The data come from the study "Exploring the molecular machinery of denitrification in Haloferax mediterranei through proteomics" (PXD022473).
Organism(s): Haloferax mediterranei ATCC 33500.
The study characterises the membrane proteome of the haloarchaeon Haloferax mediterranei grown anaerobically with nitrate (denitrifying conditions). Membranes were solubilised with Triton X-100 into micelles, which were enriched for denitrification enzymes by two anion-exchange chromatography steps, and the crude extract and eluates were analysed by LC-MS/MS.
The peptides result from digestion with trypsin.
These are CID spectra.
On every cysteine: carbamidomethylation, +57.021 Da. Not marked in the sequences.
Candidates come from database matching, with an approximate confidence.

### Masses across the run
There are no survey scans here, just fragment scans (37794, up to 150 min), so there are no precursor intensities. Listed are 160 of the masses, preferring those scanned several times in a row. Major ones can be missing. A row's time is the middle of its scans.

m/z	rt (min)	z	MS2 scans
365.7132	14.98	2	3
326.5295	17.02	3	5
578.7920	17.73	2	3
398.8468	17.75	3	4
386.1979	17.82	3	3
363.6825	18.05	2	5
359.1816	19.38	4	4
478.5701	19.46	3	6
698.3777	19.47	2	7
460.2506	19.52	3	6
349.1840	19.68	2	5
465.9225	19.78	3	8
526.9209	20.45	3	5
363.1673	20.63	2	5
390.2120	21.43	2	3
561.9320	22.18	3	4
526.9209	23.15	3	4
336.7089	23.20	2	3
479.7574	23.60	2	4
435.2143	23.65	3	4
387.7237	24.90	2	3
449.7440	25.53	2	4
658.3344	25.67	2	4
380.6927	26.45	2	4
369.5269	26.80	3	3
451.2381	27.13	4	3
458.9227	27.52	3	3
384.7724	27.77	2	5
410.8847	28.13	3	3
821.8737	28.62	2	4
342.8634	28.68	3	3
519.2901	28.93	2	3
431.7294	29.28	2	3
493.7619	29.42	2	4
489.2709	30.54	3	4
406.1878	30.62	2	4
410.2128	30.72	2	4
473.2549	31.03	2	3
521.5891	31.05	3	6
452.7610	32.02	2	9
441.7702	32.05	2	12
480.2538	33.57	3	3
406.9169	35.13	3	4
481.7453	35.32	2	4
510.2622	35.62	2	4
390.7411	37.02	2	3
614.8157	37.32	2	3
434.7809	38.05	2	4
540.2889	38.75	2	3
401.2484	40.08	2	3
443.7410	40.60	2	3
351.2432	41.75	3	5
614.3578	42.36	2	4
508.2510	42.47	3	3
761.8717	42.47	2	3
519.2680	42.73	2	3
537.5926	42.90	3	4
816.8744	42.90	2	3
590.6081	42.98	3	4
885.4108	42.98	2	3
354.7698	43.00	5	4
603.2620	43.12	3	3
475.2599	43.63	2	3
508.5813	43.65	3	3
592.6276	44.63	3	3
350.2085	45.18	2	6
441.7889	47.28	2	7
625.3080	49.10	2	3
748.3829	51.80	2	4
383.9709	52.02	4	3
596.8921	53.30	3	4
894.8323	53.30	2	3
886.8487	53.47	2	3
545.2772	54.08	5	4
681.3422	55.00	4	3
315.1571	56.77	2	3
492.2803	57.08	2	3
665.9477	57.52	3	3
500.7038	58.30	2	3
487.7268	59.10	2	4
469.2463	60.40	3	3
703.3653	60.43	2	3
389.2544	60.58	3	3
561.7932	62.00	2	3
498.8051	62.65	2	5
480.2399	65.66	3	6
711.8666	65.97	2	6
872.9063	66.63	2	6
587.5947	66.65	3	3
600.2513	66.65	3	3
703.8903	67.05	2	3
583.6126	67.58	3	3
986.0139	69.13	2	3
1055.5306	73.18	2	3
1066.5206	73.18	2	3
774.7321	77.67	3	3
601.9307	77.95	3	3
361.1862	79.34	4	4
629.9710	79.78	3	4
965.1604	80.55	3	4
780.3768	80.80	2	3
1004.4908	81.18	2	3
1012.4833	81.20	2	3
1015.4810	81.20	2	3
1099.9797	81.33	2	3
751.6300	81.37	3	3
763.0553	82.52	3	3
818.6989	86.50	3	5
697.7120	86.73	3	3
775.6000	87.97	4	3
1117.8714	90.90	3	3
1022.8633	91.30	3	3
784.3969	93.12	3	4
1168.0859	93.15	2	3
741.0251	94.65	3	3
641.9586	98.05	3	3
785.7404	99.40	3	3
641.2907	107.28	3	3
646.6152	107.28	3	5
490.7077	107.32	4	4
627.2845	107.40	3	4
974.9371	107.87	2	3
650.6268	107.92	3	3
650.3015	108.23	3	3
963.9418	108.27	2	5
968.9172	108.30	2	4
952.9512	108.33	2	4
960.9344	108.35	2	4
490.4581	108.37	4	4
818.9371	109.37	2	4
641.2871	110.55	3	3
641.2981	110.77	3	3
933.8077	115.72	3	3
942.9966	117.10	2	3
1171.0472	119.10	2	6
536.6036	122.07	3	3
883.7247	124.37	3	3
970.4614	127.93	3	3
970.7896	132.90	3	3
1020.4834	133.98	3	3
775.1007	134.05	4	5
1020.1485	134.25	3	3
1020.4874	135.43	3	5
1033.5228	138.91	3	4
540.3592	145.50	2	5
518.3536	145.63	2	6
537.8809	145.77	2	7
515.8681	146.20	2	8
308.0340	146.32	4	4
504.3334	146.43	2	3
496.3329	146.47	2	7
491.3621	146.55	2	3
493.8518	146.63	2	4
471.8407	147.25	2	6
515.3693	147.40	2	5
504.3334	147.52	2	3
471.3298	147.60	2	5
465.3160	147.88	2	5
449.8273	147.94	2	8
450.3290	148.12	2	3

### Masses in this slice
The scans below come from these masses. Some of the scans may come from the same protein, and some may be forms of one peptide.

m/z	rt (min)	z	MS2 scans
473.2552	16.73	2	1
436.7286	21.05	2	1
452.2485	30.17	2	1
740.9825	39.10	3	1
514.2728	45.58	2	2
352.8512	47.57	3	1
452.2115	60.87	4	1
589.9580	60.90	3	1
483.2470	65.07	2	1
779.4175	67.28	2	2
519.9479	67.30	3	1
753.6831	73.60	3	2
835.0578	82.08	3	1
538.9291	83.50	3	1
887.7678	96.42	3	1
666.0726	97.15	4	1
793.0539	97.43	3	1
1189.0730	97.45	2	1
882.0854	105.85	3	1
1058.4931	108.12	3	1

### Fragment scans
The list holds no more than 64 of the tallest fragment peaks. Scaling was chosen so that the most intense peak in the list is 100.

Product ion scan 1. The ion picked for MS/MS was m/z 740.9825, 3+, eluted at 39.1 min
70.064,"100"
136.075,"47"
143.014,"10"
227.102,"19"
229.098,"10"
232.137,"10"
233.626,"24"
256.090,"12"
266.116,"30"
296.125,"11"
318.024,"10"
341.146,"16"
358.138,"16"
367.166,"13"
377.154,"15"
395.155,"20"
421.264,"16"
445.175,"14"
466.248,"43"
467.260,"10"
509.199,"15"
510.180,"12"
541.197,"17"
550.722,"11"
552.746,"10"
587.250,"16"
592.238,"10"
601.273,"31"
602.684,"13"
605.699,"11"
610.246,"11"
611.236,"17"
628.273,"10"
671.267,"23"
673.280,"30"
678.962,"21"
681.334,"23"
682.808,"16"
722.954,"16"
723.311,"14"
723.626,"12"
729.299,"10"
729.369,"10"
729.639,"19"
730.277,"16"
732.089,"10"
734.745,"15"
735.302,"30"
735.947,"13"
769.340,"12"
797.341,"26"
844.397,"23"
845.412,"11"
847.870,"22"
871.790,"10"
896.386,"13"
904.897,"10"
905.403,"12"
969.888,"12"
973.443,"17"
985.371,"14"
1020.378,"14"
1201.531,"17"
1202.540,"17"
Sequence: EGPENTGGDYPMEYNTPHGR
Match probability: 99%
Lower-ranked matches: n/a
From: Respiratory nitrate reductase subunit alpha (narG, I3R9M9)
Peak identities: y2 = 232.137; y4 = 466.248; y4++ = 233.626; y6 = 681.334; y7 = 844.397; y8 = 973.443; y9++ = 552.746; y10 = 1201.531; y10++ = 601.273; y11++ = 682.808; y14++ = 797.341; y15++ = 847.870; y16++ = 904.897; b10 = 1020.378; y16-NH3++ = 896.386; b3-H2O = 266.116; b4-H2O = 395.155; b5-H2O = 509.199; b5-NH3 = 510.180; b6-H2O = 610.246; b6-NH3 = 611.236; p-NH3+++ = 735.302; int. PE = 227.102; int. PM = 229.098; int. PEN = 341.146; int. PME = 358.138; imm(P) = 70.064; imm(Y) = 136.075; y16++ isotope = 905.403; y10 isotope = 1202.540

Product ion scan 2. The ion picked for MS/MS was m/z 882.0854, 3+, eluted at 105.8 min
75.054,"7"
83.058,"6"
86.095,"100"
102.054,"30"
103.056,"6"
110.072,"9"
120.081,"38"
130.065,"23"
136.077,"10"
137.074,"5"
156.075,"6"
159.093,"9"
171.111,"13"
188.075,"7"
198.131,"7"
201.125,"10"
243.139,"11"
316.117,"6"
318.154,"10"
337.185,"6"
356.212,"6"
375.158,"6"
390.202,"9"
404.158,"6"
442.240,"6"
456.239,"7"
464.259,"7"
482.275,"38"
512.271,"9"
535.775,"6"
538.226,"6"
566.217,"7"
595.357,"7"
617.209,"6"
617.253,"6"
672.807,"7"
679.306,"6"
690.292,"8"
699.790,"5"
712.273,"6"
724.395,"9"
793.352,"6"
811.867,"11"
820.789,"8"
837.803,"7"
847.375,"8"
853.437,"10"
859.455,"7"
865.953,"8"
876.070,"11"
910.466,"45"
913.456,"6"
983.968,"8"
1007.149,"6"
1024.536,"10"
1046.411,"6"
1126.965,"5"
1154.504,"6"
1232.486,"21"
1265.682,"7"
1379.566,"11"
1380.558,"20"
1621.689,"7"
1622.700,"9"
Sequence: [Gln->pyro-Glu]-QQYYIDHDWFLELGEELPTHK
Match probability: 99%
Lower-ranked matches: n/a
From: Respiratory nitrate reductase subunit alpha (narG, I3R9M9)
Peak identities: y4 = 482.275; y5 = 595.357; y6 = 724.395; y7 = 853.437; y8 = 910.466; y9++ = 512.271; y11 = 1265.682; b4 = 566.217; b5 = 679.306; b8 = 1046.411; b9 = 1232.486; b10 = 1379.566; b10++ = 690.292; b12 = 1621.689; y4-H2O = 464.259; a4 = 538.226; p-H2O+++ = 876.070; int. LG = 171.111; int. FLE = 390.202; imm(L/I) = 86.095; imm(E) = 102.054; imm(H) = 110.072; imm(F) = 120.081; imm(Y) = 136.077; imm(W) = 159.093; imm(E) isotope = 103.056; b12 isotope = 1622.700

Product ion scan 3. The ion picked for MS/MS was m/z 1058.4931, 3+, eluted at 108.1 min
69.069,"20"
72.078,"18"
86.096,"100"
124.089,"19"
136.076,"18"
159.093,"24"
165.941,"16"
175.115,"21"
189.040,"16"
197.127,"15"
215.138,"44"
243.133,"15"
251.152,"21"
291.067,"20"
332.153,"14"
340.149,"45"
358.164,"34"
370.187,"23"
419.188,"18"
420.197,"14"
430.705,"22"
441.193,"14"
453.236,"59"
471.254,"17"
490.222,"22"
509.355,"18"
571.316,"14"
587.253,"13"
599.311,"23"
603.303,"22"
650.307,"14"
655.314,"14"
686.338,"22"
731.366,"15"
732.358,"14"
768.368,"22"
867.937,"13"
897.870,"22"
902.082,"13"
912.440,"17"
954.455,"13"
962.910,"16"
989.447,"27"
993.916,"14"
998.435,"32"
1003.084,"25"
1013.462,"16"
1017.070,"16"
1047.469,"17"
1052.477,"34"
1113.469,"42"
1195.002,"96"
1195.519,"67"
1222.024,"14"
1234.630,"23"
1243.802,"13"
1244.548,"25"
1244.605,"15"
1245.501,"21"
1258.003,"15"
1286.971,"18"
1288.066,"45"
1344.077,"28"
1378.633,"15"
Sequence: EIDLQSVYDDYVRDWETGEEGALAEDR
Match probability: 90%
Lower-ranked matches: n/a
From: Respiratory nitrate reductase subunit alpha (narG, I3R9M9)
Peak identities: y3 = 419.188; y4 = 490.222; y5 = 603.303; y7 = 731.366; y8++ = 430.705; y9 = 989.447; y19++ = 1113.469; y20++ = 1195.002; y21++ = 1244.548; y22++ = 1288.066; b2 = 243.133; b3 = 358.164; b4 = 471.254; b5 = 599.311; b6 = 686.338; b20++ = 1222.024; y18-NH3++ = 1047.469; b3-H2O = 340.149; b4-H2O = 453.236; b7-NH3 = 768.368; a2 = 215.138; p-H2O+++ = 1052.477; int. RDWE = 587.253; imm(V) = 72.078; imm(L/I) = 86.096; imm(Y) = 136.076; imm(W) = 159.093

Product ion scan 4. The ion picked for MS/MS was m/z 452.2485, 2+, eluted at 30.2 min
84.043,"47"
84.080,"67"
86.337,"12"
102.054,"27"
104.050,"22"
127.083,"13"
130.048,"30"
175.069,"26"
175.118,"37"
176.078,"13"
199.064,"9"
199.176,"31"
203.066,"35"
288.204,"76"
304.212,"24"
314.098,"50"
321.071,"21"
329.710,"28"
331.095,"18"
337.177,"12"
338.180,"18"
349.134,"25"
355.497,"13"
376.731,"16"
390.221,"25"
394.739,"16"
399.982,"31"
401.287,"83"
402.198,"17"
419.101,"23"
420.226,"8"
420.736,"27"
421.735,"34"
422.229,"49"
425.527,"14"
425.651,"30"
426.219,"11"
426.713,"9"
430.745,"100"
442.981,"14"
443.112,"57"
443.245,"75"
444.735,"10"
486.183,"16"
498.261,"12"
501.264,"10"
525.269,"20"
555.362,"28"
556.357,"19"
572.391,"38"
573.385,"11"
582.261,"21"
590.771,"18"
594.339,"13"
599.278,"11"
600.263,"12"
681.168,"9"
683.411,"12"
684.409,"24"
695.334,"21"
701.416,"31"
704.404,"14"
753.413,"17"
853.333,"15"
Sequence: DSEK[Carbamyl]LLR
Match probability: 90%
Lower-ranked matches: n/a
From: Respiratory nitrate reductase subunit alpha (narG, I3R9M9)
Peak identities: y1 = 175.118; y2 = 288.204; y3 = 401.287; y4 = 572.391; y6++ = 394.739; b2 = 203.066; y4-NH3 = 555.362; y5-H2O = 683.411; y5-NH3 = 684.409; b3-H2O = 314.098; b4-NH3 = 486.183; b5-NH3 = 599.278; a2 = 175.069; p-H2O++ = 443.245; int. SEK[Carbamyl]L = 501.264; imm(E) = 102.054

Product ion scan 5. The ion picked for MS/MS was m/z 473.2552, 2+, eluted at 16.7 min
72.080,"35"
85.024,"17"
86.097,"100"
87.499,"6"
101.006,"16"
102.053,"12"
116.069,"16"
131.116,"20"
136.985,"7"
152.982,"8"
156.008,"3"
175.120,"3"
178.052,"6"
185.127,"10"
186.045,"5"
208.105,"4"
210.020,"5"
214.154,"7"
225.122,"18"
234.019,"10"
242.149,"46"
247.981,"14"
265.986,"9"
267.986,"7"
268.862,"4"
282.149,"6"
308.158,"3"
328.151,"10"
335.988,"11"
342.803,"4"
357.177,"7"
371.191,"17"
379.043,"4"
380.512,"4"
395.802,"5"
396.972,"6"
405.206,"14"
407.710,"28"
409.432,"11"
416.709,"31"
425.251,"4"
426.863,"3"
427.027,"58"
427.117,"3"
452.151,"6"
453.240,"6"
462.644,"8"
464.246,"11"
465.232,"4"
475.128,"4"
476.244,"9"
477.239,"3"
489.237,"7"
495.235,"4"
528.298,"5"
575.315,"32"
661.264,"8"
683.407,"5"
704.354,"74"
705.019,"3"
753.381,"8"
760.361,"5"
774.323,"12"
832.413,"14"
Sequence: IQEVATER
Match probability: 99%
Lower-ranked matches: n/a
From: Respiratory nitrate reductase subunit alpha (narG, I3R9M9)
Peak identities: y1 = 175.120; y3 = 405.206; y4 = 476.244; y5 = 575.315; y6 = 704.354; y7 = 832.413; y7++ = 416.709; b2 = 242.149; b3 = 371.191; y7-H2O++ = 407.710; b2-NH3 = 225.122; b4-NH3 = 453.240; b7-H2O = 753.381; a2 = 214.154; p-H2O++ = 464.246; int. QEV = 357.177; imm(V) = 72.080; imm(L/I) = 86.097

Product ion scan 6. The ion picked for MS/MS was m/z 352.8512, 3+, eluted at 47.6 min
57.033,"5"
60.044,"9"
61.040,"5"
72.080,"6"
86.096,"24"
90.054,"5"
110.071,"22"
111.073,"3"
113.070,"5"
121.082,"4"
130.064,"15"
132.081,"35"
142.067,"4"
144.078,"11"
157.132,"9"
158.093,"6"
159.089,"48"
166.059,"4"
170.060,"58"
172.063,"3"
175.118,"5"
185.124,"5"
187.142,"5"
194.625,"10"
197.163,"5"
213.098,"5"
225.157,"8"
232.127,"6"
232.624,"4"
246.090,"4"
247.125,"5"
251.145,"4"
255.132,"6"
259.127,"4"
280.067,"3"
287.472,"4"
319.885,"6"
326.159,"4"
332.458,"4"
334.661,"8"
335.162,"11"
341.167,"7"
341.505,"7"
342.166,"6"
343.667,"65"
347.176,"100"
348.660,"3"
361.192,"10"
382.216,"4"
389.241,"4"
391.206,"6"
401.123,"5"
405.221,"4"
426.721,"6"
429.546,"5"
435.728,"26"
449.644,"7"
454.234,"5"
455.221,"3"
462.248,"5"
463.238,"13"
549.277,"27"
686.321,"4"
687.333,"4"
Sequence: WAIHSTWR
Match probability: 99%
Lower-ranked matches: n/a
From: Respiratory nitrate reductase subunit alpha (narG, I3R9M9)
Peak identities: y1 = 175.118; y2 = 361.192; y3 = 462.248; y4 = 549.277; y5 = 686.321; y5++ = 343.667; y7++ = 435.728; y1-NH3 = 158.093; y5-H2O++ = 334.661; y5-NH3++ = 335.162; y6-H2O++ = 391.206; y7-H2O++ = 426.721; p-NH3+++ = 347.176; imm(S) = 60.044; imm(L/I) = 86.096; imm(H) = 110.071; imm(W) = 159.089; imm(H) isotope = 111.073

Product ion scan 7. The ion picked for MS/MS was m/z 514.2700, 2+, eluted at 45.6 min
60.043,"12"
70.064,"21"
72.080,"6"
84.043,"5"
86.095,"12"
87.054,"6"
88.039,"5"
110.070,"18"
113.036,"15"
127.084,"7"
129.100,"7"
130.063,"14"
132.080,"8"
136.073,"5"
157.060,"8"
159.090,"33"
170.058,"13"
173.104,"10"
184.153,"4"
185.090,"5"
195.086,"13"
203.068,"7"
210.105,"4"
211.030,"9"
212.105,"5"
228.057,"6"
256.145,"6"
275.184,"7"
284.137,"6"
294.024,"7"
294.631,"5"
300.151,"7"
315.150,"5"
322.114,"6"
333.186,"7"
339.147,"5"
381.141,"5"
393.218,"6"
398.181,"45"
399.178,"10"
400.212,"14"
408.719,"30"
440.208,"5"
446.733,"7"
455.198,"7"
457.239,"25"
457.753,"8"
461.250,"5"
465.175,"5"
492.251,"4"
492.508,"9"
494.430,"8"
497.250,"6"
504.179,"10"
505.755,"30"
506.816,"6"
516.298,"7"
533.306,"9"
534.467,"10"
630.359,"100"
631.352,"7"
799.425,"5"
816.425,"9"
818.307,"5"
Sequence: NPWPTVTGR
Match probability: 95%
Lower-ranked matches: n/a
From: Respiratory nitrate reductase subunit alpha (narG, I3R9M9)
Peak identities: y3 = 333.186; y5 = 533.306; y6 = 630.359; y7 = 816.425; y7++ = 408.719; b2 = 212.105; b3 = 398.181; y7-NH3 = 799.425; y7-NH3++ = 400.212; a1 = 87.054; p-NH3++ = 505.755; int. PW-CO = 256.145; int. PW = 284.137; imm(P) = 70.064; imm(V) = 72.080; imm(W) = 159.090

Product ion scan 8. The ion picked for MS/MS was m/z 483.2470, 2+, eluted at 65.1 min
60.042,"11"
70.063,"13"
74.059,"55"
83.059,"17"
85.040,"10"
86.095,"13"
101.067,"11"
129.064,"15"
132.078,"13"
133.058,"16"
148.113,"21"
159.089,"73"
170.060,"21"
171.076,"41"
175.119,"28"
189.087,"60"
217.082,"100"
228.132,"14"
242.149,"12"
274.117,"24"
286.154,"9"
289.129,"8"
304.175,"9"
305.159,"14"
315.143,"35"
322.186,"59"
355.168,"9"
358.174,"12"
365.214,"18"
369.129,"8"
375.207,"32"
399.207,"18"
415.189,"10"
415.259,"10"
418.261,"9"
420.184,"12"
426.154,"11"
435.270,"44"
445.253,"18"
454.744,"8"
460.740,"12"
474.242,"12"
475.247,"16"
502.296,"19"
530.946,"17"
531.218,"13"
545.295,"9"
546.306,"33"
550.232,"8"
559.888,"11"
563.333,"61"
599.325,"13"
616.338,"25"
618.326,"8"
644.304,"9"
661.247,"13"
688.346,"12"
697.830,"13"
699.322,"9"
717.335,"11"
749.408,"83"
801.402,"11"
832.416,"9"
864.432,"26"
Sequence: TDWQIFR
Match probability: 99%
Lower-ranked matches: n/a
From: Respiratory nitrate reductase subunit alpha (narG, I3R9M9)
Peak identities: y1 = 175.119; y2 = 322.186; y3 = 435.270; y4 = 563.333; y5 = 749.408; y5++ = 375.207; y6 = 864.432; b2 = 217.082; b4 = 531.218; b5 = 644.304; y2-H2O = 304.175; y2-NH3 = 305.159; y4-NH3 = 546.306; a1 = 74.059; a2 = 189.087; p-H2O++ = 474.242; int. QI = 242.149; int. WQ = 315.143; imm(L/I) = 86.095; imm(W) = 159.089

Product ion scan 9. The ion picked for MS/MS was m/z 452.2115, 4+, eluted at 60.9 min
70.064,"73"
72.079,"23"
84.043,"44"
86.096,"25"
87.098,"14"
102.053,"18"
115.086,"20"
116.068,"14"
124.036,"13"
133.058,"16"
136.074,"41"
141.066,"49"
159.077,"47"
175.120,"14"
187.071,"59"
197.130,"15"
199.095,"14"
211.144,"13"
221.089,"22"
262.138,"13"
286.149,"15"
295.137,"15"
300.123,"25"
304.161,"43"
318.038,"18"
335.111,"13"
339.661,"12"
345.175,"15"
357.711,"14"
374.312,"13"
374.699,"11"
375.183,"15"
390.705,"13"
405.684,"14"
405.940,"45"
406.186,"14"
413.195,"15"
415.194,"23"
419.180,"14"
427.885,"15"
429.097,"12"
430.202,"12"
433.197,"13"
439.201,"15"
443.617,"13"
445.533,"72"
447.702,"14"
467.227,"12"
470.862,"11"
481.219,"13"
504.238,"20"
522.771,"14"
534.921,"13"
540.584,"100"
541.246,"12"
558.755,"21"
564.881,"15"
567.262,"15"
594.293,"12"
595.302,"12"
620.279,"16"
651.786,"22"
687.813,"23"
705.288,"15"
Sequence: unassigned

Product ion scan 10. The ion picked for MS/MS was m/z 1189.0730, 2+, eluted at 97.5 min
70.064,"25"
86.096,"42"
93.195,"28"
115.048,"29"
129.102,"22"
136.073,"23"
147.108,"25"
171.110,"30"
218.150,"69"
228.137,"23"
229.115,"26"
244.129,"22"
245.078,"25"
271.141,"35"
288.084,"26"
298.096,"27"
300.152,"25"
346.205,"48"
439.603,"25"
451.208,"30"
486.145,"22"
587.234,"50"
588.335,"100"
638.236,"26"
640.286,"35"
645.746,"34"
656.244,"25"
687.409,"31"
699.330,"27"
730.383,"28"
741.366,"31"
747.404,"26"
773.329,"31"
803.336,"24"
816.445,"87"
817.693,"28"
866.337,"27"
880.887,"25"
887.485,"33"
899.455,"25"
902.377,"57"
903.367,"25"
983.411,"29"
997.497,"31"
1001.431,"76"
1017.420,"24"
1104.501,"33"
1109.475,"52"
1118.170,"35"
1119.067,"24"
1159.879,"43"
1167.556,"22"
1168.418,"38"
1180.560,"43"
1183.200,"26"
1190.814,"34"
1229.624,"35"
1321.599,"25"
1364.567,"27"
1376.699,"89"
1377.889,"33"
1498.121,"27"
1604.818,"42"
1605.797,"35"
Sequence: GIEDGDSVEVFNDLAEVELQAK
Match probability: 99%
Lower-ranked matches: n/a
From: Respiratory nitrate reductase subunit alpha (narG, I3R9M9)
Peak identities: y2 = 218.150; y3 = 346.205; y5 = 588.335; y6 = 687.409; y7 = 816.445; y8 = 887.485; y11 = 1229.624; y12 = 1376.699; y14 = 1604.818; b2 = 171.110; b3 = 300.152; b6 = 587.234; b8 = 773.329; b9 = 902.377; b10 = 1001.431; y1-H2O = 129.102; b7-H2O = 656.244; p-NH3++ = 1180.560; int. ED = 245.078; int. DGD = 288.084; imm(L/I) = 86.096

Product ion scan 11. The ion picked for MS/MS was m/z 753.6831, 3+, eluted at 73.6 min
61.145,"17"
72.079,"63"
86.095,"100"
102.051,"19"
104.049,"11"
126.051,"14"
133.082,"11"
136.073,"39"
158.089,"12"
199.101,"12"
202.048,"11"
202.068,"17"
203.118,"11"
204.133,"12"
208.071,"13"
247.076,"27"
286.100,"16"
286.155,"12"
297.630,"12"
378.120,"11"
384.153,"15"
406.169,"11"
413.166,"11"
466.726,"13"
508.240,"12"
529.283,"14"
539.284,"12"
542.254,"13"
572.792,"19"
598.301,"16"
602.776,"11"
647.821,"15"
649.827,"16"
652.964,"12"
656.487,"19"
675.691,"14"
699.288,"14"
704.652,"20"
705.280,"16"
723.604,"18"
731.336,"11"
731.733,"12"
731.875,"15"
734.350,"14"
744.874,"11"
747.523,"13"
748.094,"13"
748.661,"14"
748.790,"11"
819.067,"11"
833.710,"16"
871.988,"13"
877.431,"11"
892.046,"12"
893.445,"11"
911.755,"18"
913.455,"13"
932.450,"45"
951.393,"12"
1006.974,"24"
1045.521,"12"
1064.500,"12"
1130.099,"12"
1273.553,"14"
Sequence: MDSTAMYSDIVLPTASHYEK
Match probability: 90%
Lower-ranked matches: n/a
From: Respiratory nitrate reductase subunit alpha (narG, I3R9M9)
Peak identities: y6 = 734.350; y8 = 932.450; y8++ = 466.726; y9 = 1045.521; y10++ = 572.792; y15++ = 877.431; y18++ = 1006.974; y19++ = 1064.500; b2 = 247.076; imm(V) = 72.079; imm(L/I) = 86.095; imm(Y) = 136.073

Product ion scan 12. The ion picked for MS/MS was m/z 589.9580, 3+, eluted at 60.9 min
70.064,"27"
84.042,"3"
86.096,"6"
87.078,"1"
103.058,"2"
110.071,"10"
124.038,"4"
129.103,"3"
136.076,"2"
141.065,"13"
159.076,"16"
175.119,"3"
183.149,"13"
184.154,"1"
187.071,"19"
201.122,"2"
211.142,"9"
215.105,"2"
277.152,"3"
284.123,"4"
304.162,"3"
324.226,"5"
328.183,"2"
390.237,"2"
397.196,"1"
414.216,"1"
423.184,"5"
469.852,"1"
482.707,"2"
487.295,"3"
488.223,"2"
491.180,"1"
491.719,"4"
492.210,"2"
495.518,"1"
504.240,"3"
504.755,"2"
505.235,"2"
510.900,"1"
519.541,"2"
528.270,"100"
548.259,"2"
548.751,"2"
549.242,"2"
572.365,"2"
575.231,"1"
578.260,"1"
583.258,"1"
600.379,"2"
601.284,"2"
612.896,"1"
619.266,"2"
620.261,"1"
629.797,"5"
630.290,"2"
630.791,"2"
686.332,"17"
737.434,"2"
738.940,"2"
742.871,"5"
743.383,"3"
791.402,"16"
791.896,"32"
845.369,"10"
Sequence: GEPLLYLHPEDAEER
Match probability: 99%
Lower-ranked matches: n/a
From: Respiratory nitrate reductase subunit alpha (narG, I3R9M9)
Peak identities: y1 = 175.119; y2 = 304.162; y4 = 504.240; y5 = 619.266; y7 = 845.369; y7++ = 423.184; y8++ = 491.719; y9++ = 548.259; y10++ = 629.797; y11++ = 686.332; y12++ = 742.871; y13++ = 791.402; b2 = 187.071; b3 = 284.123; y8-H2O++ = 482.707; a2 = 159.076; int. PLL = 324.226; int. LLY = 390.237; int. YLH = 414.216; int. PLLY = 487.295; int. PLLYL = 600.379; int. PLLYLH = 737.434; imm(P) = 70.064; imm(L/I) = 86.096; imm(H) = 110.071; imm(Y) = 136.076

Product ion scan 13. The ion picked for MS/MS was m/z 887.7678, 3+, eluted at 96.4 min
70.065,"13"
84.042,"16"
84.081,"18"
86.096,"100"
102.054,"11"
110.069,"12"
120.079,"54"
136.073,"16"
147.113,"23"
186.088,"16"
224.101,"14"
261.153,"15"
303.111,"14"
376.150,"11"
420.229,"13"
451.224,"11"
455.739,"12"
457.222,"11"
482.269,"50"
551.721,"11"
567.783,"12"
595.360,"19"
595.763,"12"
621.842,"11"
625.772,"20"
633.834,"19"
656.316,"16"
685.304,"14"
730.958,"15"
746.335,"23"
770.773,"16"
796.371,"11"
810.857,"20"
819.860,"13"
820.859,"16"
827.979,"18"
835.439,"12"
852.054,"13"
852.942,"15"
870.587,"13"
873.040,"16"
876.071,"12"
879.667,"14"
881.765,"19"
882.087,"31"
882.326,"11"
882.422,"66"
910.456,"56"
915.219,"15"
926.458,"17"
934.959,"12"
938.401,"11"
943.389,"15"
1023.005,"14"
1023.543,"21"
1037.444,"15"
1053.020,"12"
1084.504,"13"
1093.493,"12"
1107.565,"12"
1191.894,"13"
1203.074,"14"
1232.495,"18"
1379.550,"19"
Compared with scan 2, this peptide measures about 17.05 Da heavier. Recurring here: scan 2's y4, y5 and y8.
Sequence: QQYYIDHDWFLELGEELPTHK
Match probability: 90%
Lower-ranked matches: n/a
From: Respiratory nitrate reductase subunit alpha (narG, I3R9M9)
Peak identities: y1 = 147.113; y4 = 482.269; y5 = 595.360; y8 = 910.456; y8++ = 455.739; y9 = 1023.543; y19++ = 1203.074; b12++ = 819.860; y7-H2O = 835.439; y10-H2O++ = 567.783; b9-NH3 = 1232.495; b10-NH3 = 1379.550; b11-H2O++ = 746.335; b12-H2O++ = 810.857; p-H2O+++ = 881.765; p-NH3+++ = 882.087; imm(P) = 70.065; imm(K-NH3) = 84.081; imm(L/I) = 86.096; imm(E) = 102.054; imm(H) = 110.069; imm(F) = 120.079; imm(Y) = 136.073; p-NH3+++ isotope = 882.422

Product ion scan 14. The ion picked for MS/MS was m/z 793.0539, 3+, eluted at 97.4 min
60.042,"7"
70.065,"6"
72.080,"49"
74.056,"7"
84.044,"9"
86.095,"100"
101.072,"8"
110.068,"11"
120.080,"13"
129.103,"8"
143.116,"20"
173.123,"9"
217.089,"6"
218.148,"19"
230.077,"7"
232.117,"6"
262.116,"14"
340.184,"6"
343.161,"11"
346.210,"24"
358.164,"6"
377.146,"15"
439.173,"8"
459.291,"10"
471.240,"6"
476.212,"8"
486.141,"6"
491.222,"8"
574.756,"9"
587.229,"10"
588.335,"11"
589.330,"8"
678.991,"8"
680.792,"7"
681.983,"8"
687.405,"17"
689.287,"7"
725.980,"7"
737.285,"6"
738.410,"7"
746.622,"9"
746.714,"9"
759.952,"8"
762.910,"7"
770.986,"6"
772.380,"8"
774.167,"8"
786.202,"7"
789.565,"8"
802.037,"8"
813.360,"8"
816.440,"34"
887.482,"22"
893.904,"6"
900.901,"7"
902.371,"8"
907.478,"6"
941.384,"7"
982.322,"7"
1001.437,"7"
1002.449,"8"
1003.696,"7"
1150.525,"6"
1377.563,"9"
The same neutral mass as scan 10, at another charge and at about the same time. Shared peaks include that scan's b9, b10, y2, y3, y5, y6, y7 and y8.
Sequence: GIEDGDSVEVFNDLAEVELQAK
Match probability: 99%
Lower-ranked matches: n/a
From: Respiratory nitrate reductase subunit alpha (narG, I3R9M9)
Peak identities: y2 = 218.148; y3 = 346.210; y4 = 459.291; y5 = 588.335; y6 = 687.405; y7 = 816.440; y8 = 887.482; b6 = 587.229; b9 = 902.371; b10 = 1001.437; b13 = 1377.563; y1-H2O = 129.103; a2 = 143.116; int. ND = 230.077; int. FN = 262.116; int. NDL = 343.161; int. FND = 377.146; int. EVEL = 471.240; int. VFND = 476.212; imm(V) = 72.080; imm(E-H2O) = 84.044; imm(L/I) = 86.095; imm(Q) = 101.072; imm(F) = 120.080

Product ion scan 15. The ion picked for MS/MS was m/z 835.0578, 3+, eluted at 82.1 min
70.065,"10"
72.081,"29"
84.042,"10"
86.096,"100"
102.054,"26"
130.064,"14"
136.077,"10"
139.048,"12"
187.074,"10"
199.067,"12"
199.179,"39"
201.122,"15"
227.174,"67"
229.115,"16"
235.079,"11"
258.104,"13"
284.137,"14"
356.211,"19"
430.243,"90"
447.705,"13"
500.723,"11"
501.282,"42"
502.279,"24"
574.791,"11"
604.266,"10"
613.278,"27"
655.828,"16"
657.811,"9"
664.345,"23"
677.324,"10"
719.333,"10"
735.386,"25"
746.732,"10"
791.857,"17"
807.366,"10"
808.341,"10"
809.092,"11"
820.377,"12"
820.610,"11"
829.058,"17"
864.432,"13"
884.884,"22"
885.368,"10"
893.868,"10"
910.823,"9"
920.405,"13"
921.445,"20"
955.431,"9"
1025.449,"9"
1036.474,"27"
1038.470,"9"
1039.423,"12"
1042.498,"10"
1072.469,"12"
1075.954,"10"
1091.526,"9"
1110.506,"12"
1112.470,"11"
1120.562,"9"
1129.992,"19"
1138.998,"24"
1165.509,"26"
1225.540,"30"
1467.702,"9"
Sequence: LLEAGDHWTSDIEDGEAYAPWK
Match probability: 99%
Lower-ranked matches: n/a
From: Respiratory nitrate reductase subunit alpha (narG, I3R9M9)
Peak identities: y3 = 430.243; y4 = 501.282; y5 = 664.345; y6 = 735.386; y7 = 864.432; y8 = 921.445; y9 = 1036.474; y10 = 1165.509; y20++ = 1138.998; b2 = 227.174; b3 = 356.211; b10 = 1110.506; b11 = 1225.540; b11++ = 613.278; b13 = 1467.702; b14++ = 791.857; b15++ = 820.377; b16++ = 884.884; b17++ = 920.405; y20-H2O++ = 1129.992; b11-H2O++ = 604.266; a2 = 199.179; p-H2O+++ = 829.058; int. PW = 284.137; imm(P) = 70.065; imm(L/I) = 86.096; imm(E) = 102.054; imm(Y) = 136.077

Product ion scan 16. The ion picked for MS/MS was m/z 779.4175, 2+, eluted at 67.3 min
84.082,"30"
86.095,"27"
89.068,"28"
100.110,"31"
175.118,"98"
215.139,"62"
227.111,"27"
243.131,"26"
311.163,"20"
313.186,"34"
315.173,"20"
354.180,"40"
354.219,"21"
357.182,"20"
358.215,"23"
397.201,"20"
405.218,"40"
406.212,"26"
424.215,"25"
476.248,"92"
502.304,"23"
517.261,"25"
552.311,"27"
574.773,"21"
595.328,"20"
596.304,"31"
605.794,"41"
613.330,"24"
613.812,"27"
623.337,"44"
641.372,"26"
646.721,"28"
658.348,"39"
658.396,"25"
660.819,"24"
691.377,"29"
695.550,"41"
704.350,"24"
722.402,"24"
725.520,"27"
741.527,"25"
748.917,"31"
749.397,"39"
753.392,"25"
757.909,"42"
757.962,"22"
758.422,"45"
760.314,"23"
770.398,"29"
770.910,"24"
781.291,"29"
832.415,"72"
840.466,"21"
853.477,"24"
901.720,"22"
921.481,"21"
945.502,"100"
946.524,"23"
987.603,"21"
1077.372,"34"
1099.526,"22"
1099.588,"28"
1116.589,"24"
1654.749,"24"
Relative to scan 5, this peptide measures about 612.32 Da heavier. Recurring here: scan 5's y1, y4, y6 and y7.
Sequence: ELAQK[Carbamyl]IQEVATER
Match probability: 90%
Lower-ranked matches: n/a
From: Respiratory nitrate reductase subunit alpha (narG, I3R9M9)
Peak identities: y1 = 175.118; y4 = 476.248; y6 = 704.350; y7 = 832.415; y8 = 945.502; y9 = 1116.589; y11++ = 658.348; b2 = 243.131; b5 = 613.330; y9-NH3 = 1099.588; b4-H2O = 424.215; b5-H2O = 595.328; b5-NH3 = 596.304; a2 = 215.139; p-H2O++ = 770.398; p-NH3++ = 770.910; int. LAQ = 313.186; imm(L/I) = 86.095

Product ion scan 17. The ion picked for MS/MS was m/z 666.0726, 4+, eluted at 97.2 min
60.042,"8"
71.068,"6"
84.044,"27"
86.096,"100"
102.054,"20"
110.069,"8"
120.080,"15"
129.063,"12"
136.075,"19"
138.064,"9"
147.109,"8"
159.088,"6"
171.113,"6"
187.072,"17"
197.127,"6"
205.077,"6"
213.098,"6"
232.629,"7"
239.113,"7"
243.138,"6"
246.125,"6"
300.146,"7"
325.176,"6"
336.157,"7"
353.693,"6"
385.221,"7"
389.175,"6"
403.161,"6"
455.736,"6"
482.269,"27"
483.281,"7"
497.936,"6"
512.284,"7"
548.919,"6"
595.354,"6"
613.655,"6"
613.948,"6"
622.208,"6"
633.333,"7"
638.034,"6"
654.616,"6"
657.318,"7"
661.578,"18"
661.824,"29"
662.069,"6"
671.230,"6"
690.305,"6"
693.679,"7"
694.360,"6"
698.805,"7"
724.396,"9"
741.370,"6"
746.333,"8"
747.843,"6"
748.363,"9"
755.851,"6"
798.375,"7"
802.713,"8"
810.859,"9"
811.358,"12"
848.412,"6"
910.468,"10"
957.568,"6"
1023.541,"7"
Same neutral mass as scan 13, in a different charge state. Shared peaks include that scan's y4, y5, y8, y8++ and y9.
Sequence: QQYYIDHDWFLELGEELPTHK
Match probability: 90%
Lower-ranked matches: n/a
From: Respiratory nitrate reductase subunit alpha (narG, I3R9M9)
Peak identities: y3 = 385.221; y4 = 482.269; y5 = 595.354; y6 = 724.396; y8 = 910.468; y8++ = 455.736; y9 = 1023.541; y9++ = 512.284; y11++ = 633.333; y17+++ = 693.679; b6 = 811.358; b10++ = 698.805; y6-H2O++ = 353.693; y14-H2O++ = 848.412; b2-H2O = 239.113; b3-NH3 = 403.161; b11-H2O++ = 746.333; b12-H2O++ = 810.859; p-H2O++++ = 661.578; p-NH3++++ = 661.824; int. LG = 171.113; int. GE = 187.072; imm(E-H2O) = 84.044; imm(L/I) = 86.096; imm(E) = 102.054; imm(H) = 110.069; imm(F) = 120.080; imm(Y) = 136.075; p-NH3++++ isotope = 662.069

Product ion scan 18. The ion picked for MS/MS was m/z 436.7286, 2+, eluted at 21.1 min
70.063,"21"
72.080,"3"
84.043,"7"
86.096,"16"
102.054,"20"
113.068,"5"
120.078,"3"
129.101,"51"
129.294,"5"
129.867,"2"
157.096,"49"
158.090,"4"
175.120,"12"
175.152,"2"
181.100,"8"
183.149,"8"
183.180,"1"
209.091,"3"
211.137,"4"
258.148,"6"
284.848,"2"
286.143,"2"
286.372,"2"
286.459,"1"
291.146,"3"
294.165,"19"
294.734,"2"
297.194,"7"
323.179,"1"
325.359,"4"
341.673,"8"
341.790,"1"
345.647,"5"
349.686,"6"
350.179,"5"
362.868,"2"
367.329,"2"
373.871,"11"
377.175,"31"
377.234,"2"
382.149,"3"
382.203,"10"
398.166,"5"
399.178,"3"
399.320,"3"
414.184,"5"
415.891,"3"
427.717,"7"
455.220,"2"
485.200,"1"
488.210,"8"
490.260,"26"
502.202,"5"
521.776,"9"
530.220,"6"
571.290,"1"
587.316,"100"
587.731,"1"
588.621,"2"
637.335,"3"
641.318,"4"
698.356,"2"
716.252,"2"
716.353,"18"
Sequence: GVEPISDR
Match probability: 95%
Lower-ranked matches: n/a
From: Respiratory nitrate reductase subunit alpha (narG, I3R9M9)
Peak identities: y1 = 175.120; y3 = 377.175; y4 = 490.260; y5 = 587.316; y5++ = 294.165; y6 = 716.353; b2 = 157.096; b3 = 286.143; y1-NH3 = 158.090; y6-H2O = 698.356; a2 = 129.101; a3 = 258.148; p-H2O++ = 427.717; imm(P) = 70.063; imm(V) = 72.080; imm(E-H2O) = 84.043; imm(L/I) = 86.096; imm(E) = 102.054

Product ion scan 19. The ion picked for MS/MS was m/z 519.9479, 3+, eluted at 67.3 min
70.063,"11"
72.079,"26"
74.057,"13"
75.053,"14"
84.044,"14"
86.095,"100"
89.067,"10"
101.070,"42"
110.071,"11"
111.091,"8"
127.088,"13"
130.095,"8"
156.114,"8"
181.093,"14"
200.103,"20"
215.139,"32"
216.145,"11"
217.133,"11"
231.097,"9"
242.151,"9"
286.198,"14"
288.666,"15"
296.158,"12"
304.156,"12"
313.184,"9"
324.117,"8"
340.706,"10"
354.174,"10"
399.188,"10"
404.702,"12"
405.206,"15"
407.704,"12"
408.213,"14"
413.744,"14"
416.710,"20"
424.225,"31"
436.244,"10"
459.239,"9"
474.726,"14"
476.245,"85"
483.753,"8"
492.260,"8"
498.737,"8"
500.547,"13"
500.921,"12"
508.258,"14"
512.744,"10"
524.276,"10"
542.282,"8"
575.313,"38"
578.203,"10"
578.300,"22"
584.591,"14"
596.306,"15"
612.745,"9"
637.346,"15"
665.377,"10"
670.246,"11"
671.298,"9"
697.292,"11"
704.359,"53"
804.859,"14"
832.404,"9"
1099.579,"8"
The same neutral mass as scan 16, at another charge and at about the same time. The peaks in common include that scan's y4, y6 and y7.
Sequence: ELAQK[Carbamyl]IQEVATER
Match probability: 85%
Lower-ranked matches: n/a
From: Respiratory nitrate reductase subunit alpha (narG, I3R9M9)
Peak identities: y2 = 304.156; y3 = 405.206; y4 = 476.245; y5 = 575.313; y6 = 704.359; y7 = 832.404; y7++ = 416.710; b8++ = 492.260; y7-H2O++ = 407.704; y9-NH3 = 1099.579; b3-H2O = 296.158; b4-H2O = 424.225; b5-NH3 = 596.306; b8-NH3++ = 483.753; a2 = 215.139; int. AQ = 200.103; int. TE = 231.097; int. IQ = 242.151; int. LAQ = 313.184; imm(V) = 72.079; imm(E-H2O) = 84.044; imm(L/I) = 86.095; imm(Q) = 101.070

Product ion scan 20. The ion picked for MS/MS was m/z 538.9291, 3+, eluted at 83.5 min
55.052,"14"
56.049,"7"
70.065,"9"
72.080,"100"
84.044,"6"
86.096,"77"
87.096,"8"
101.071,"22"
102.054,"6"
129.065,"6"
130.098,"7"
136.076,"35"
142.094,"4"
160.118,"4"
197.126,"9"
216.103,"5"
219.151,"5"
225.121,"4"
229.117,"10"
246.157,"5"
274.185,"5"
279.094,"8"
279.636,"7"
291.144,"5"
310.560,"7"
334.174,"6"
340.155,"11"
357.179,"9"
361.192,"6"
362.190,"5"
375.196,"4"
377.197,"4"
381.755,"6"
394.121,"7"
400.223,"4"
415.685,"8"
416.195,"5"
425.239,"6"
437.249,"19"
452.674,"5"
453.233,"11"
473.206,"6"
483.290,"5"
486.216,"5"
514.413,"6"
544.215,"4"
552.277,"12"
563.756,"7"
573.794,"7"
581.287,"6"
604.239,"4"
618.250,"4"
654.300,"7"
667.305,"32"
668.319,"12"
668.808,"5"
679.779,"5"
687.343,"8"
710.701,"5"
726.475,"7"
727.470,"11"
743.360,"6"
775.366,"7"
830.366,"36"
Sequence: EIDLQSVYDDYVR
Match probability: 99%
Lower-ranked matches: n/a
From: Respiratory nitrate reductase subunit alpha (narG, I3R9M9)
Peak identities: y2 = 274.185; y3 = 437.249; y4 = 552.277; y5 = 667.305; y6 = 830.366; y6++ = 415.685; y12++ = 743.360; y9-H2O++ = 563.756; b2-H2O = 225.121; b3-H2O = 340.155; b4-H2O = 453.233; b5-H2O = 581.287; b6-H2O = 668.319; a1 = 102.054; int. ID = 229.117; int. YDD = 394.121; imm(V) = 72.080; imm(E-H2O) = 84.044; imm(L/I) = 86.096; imm(Q) = 101.071; imm(Y) = 136.076

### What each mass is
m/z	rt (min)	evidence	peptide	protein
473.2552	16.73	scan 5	IQEVATER	narG
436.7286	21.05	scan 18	GVEPISDR	narG
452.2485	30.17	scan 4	DSEK[Carbamyl]LLR	narG
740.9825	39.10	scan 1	EGPENTGGDYPMEYNTPHGR	narG
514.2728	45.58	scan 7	NPWPTVTGR	narG
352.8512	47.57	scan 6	WAIHSTWR	narG
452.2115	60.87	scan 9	not assigned	-
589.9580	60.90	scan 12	GEPLLYLHPEDAEER	narG
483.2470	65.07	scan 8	TDWQIFR	narG
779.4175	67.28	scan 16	ELAQK[Carbamyl]IQEVATER	narG
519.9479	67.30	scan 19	ELAQK[Carbamyl]IQEVATER	narG
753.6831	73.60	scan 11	MDSTAMYSDIVLPTASHYEK	narG
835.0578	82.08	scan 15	LLEAGDHWTSDIEDGEAYAPWK	narG
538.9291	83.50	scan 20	EIDLQSVYDDYVR	narG
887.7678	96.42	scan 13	QQYYIDHDWFLELGEELPTHK	narG
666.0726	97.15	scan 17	QQYYIDHDWFLELGEELPTHK	narG
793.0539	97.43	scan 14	GIEDGDSVEVFNDLAEVELQAK	narG
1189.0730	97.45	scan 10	GIEDGDSVEVFNDLAEVELQAK	narG
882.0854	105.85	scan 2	[Gln->pyro-Glu]-QQYYIDHDWFLELGEELPTHK	narG
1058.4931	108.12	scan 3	EIDLQSVYDDYVRDWETGEEGALAEDR	narG

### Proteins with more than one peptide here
- Scans 1, 2, 3, 4, 5, 6, 7, 8, 10, 11, 12, 13, 14, 15, 16, 17, 18, 19 and 20: 15 peptides of Respiratory nitrate reductase subunit alpha (narG, I3R9M9). These scans cover residues 635-654, 681-708, 713-739, 773-794, 801-865 and 869-905 of its 984 residues.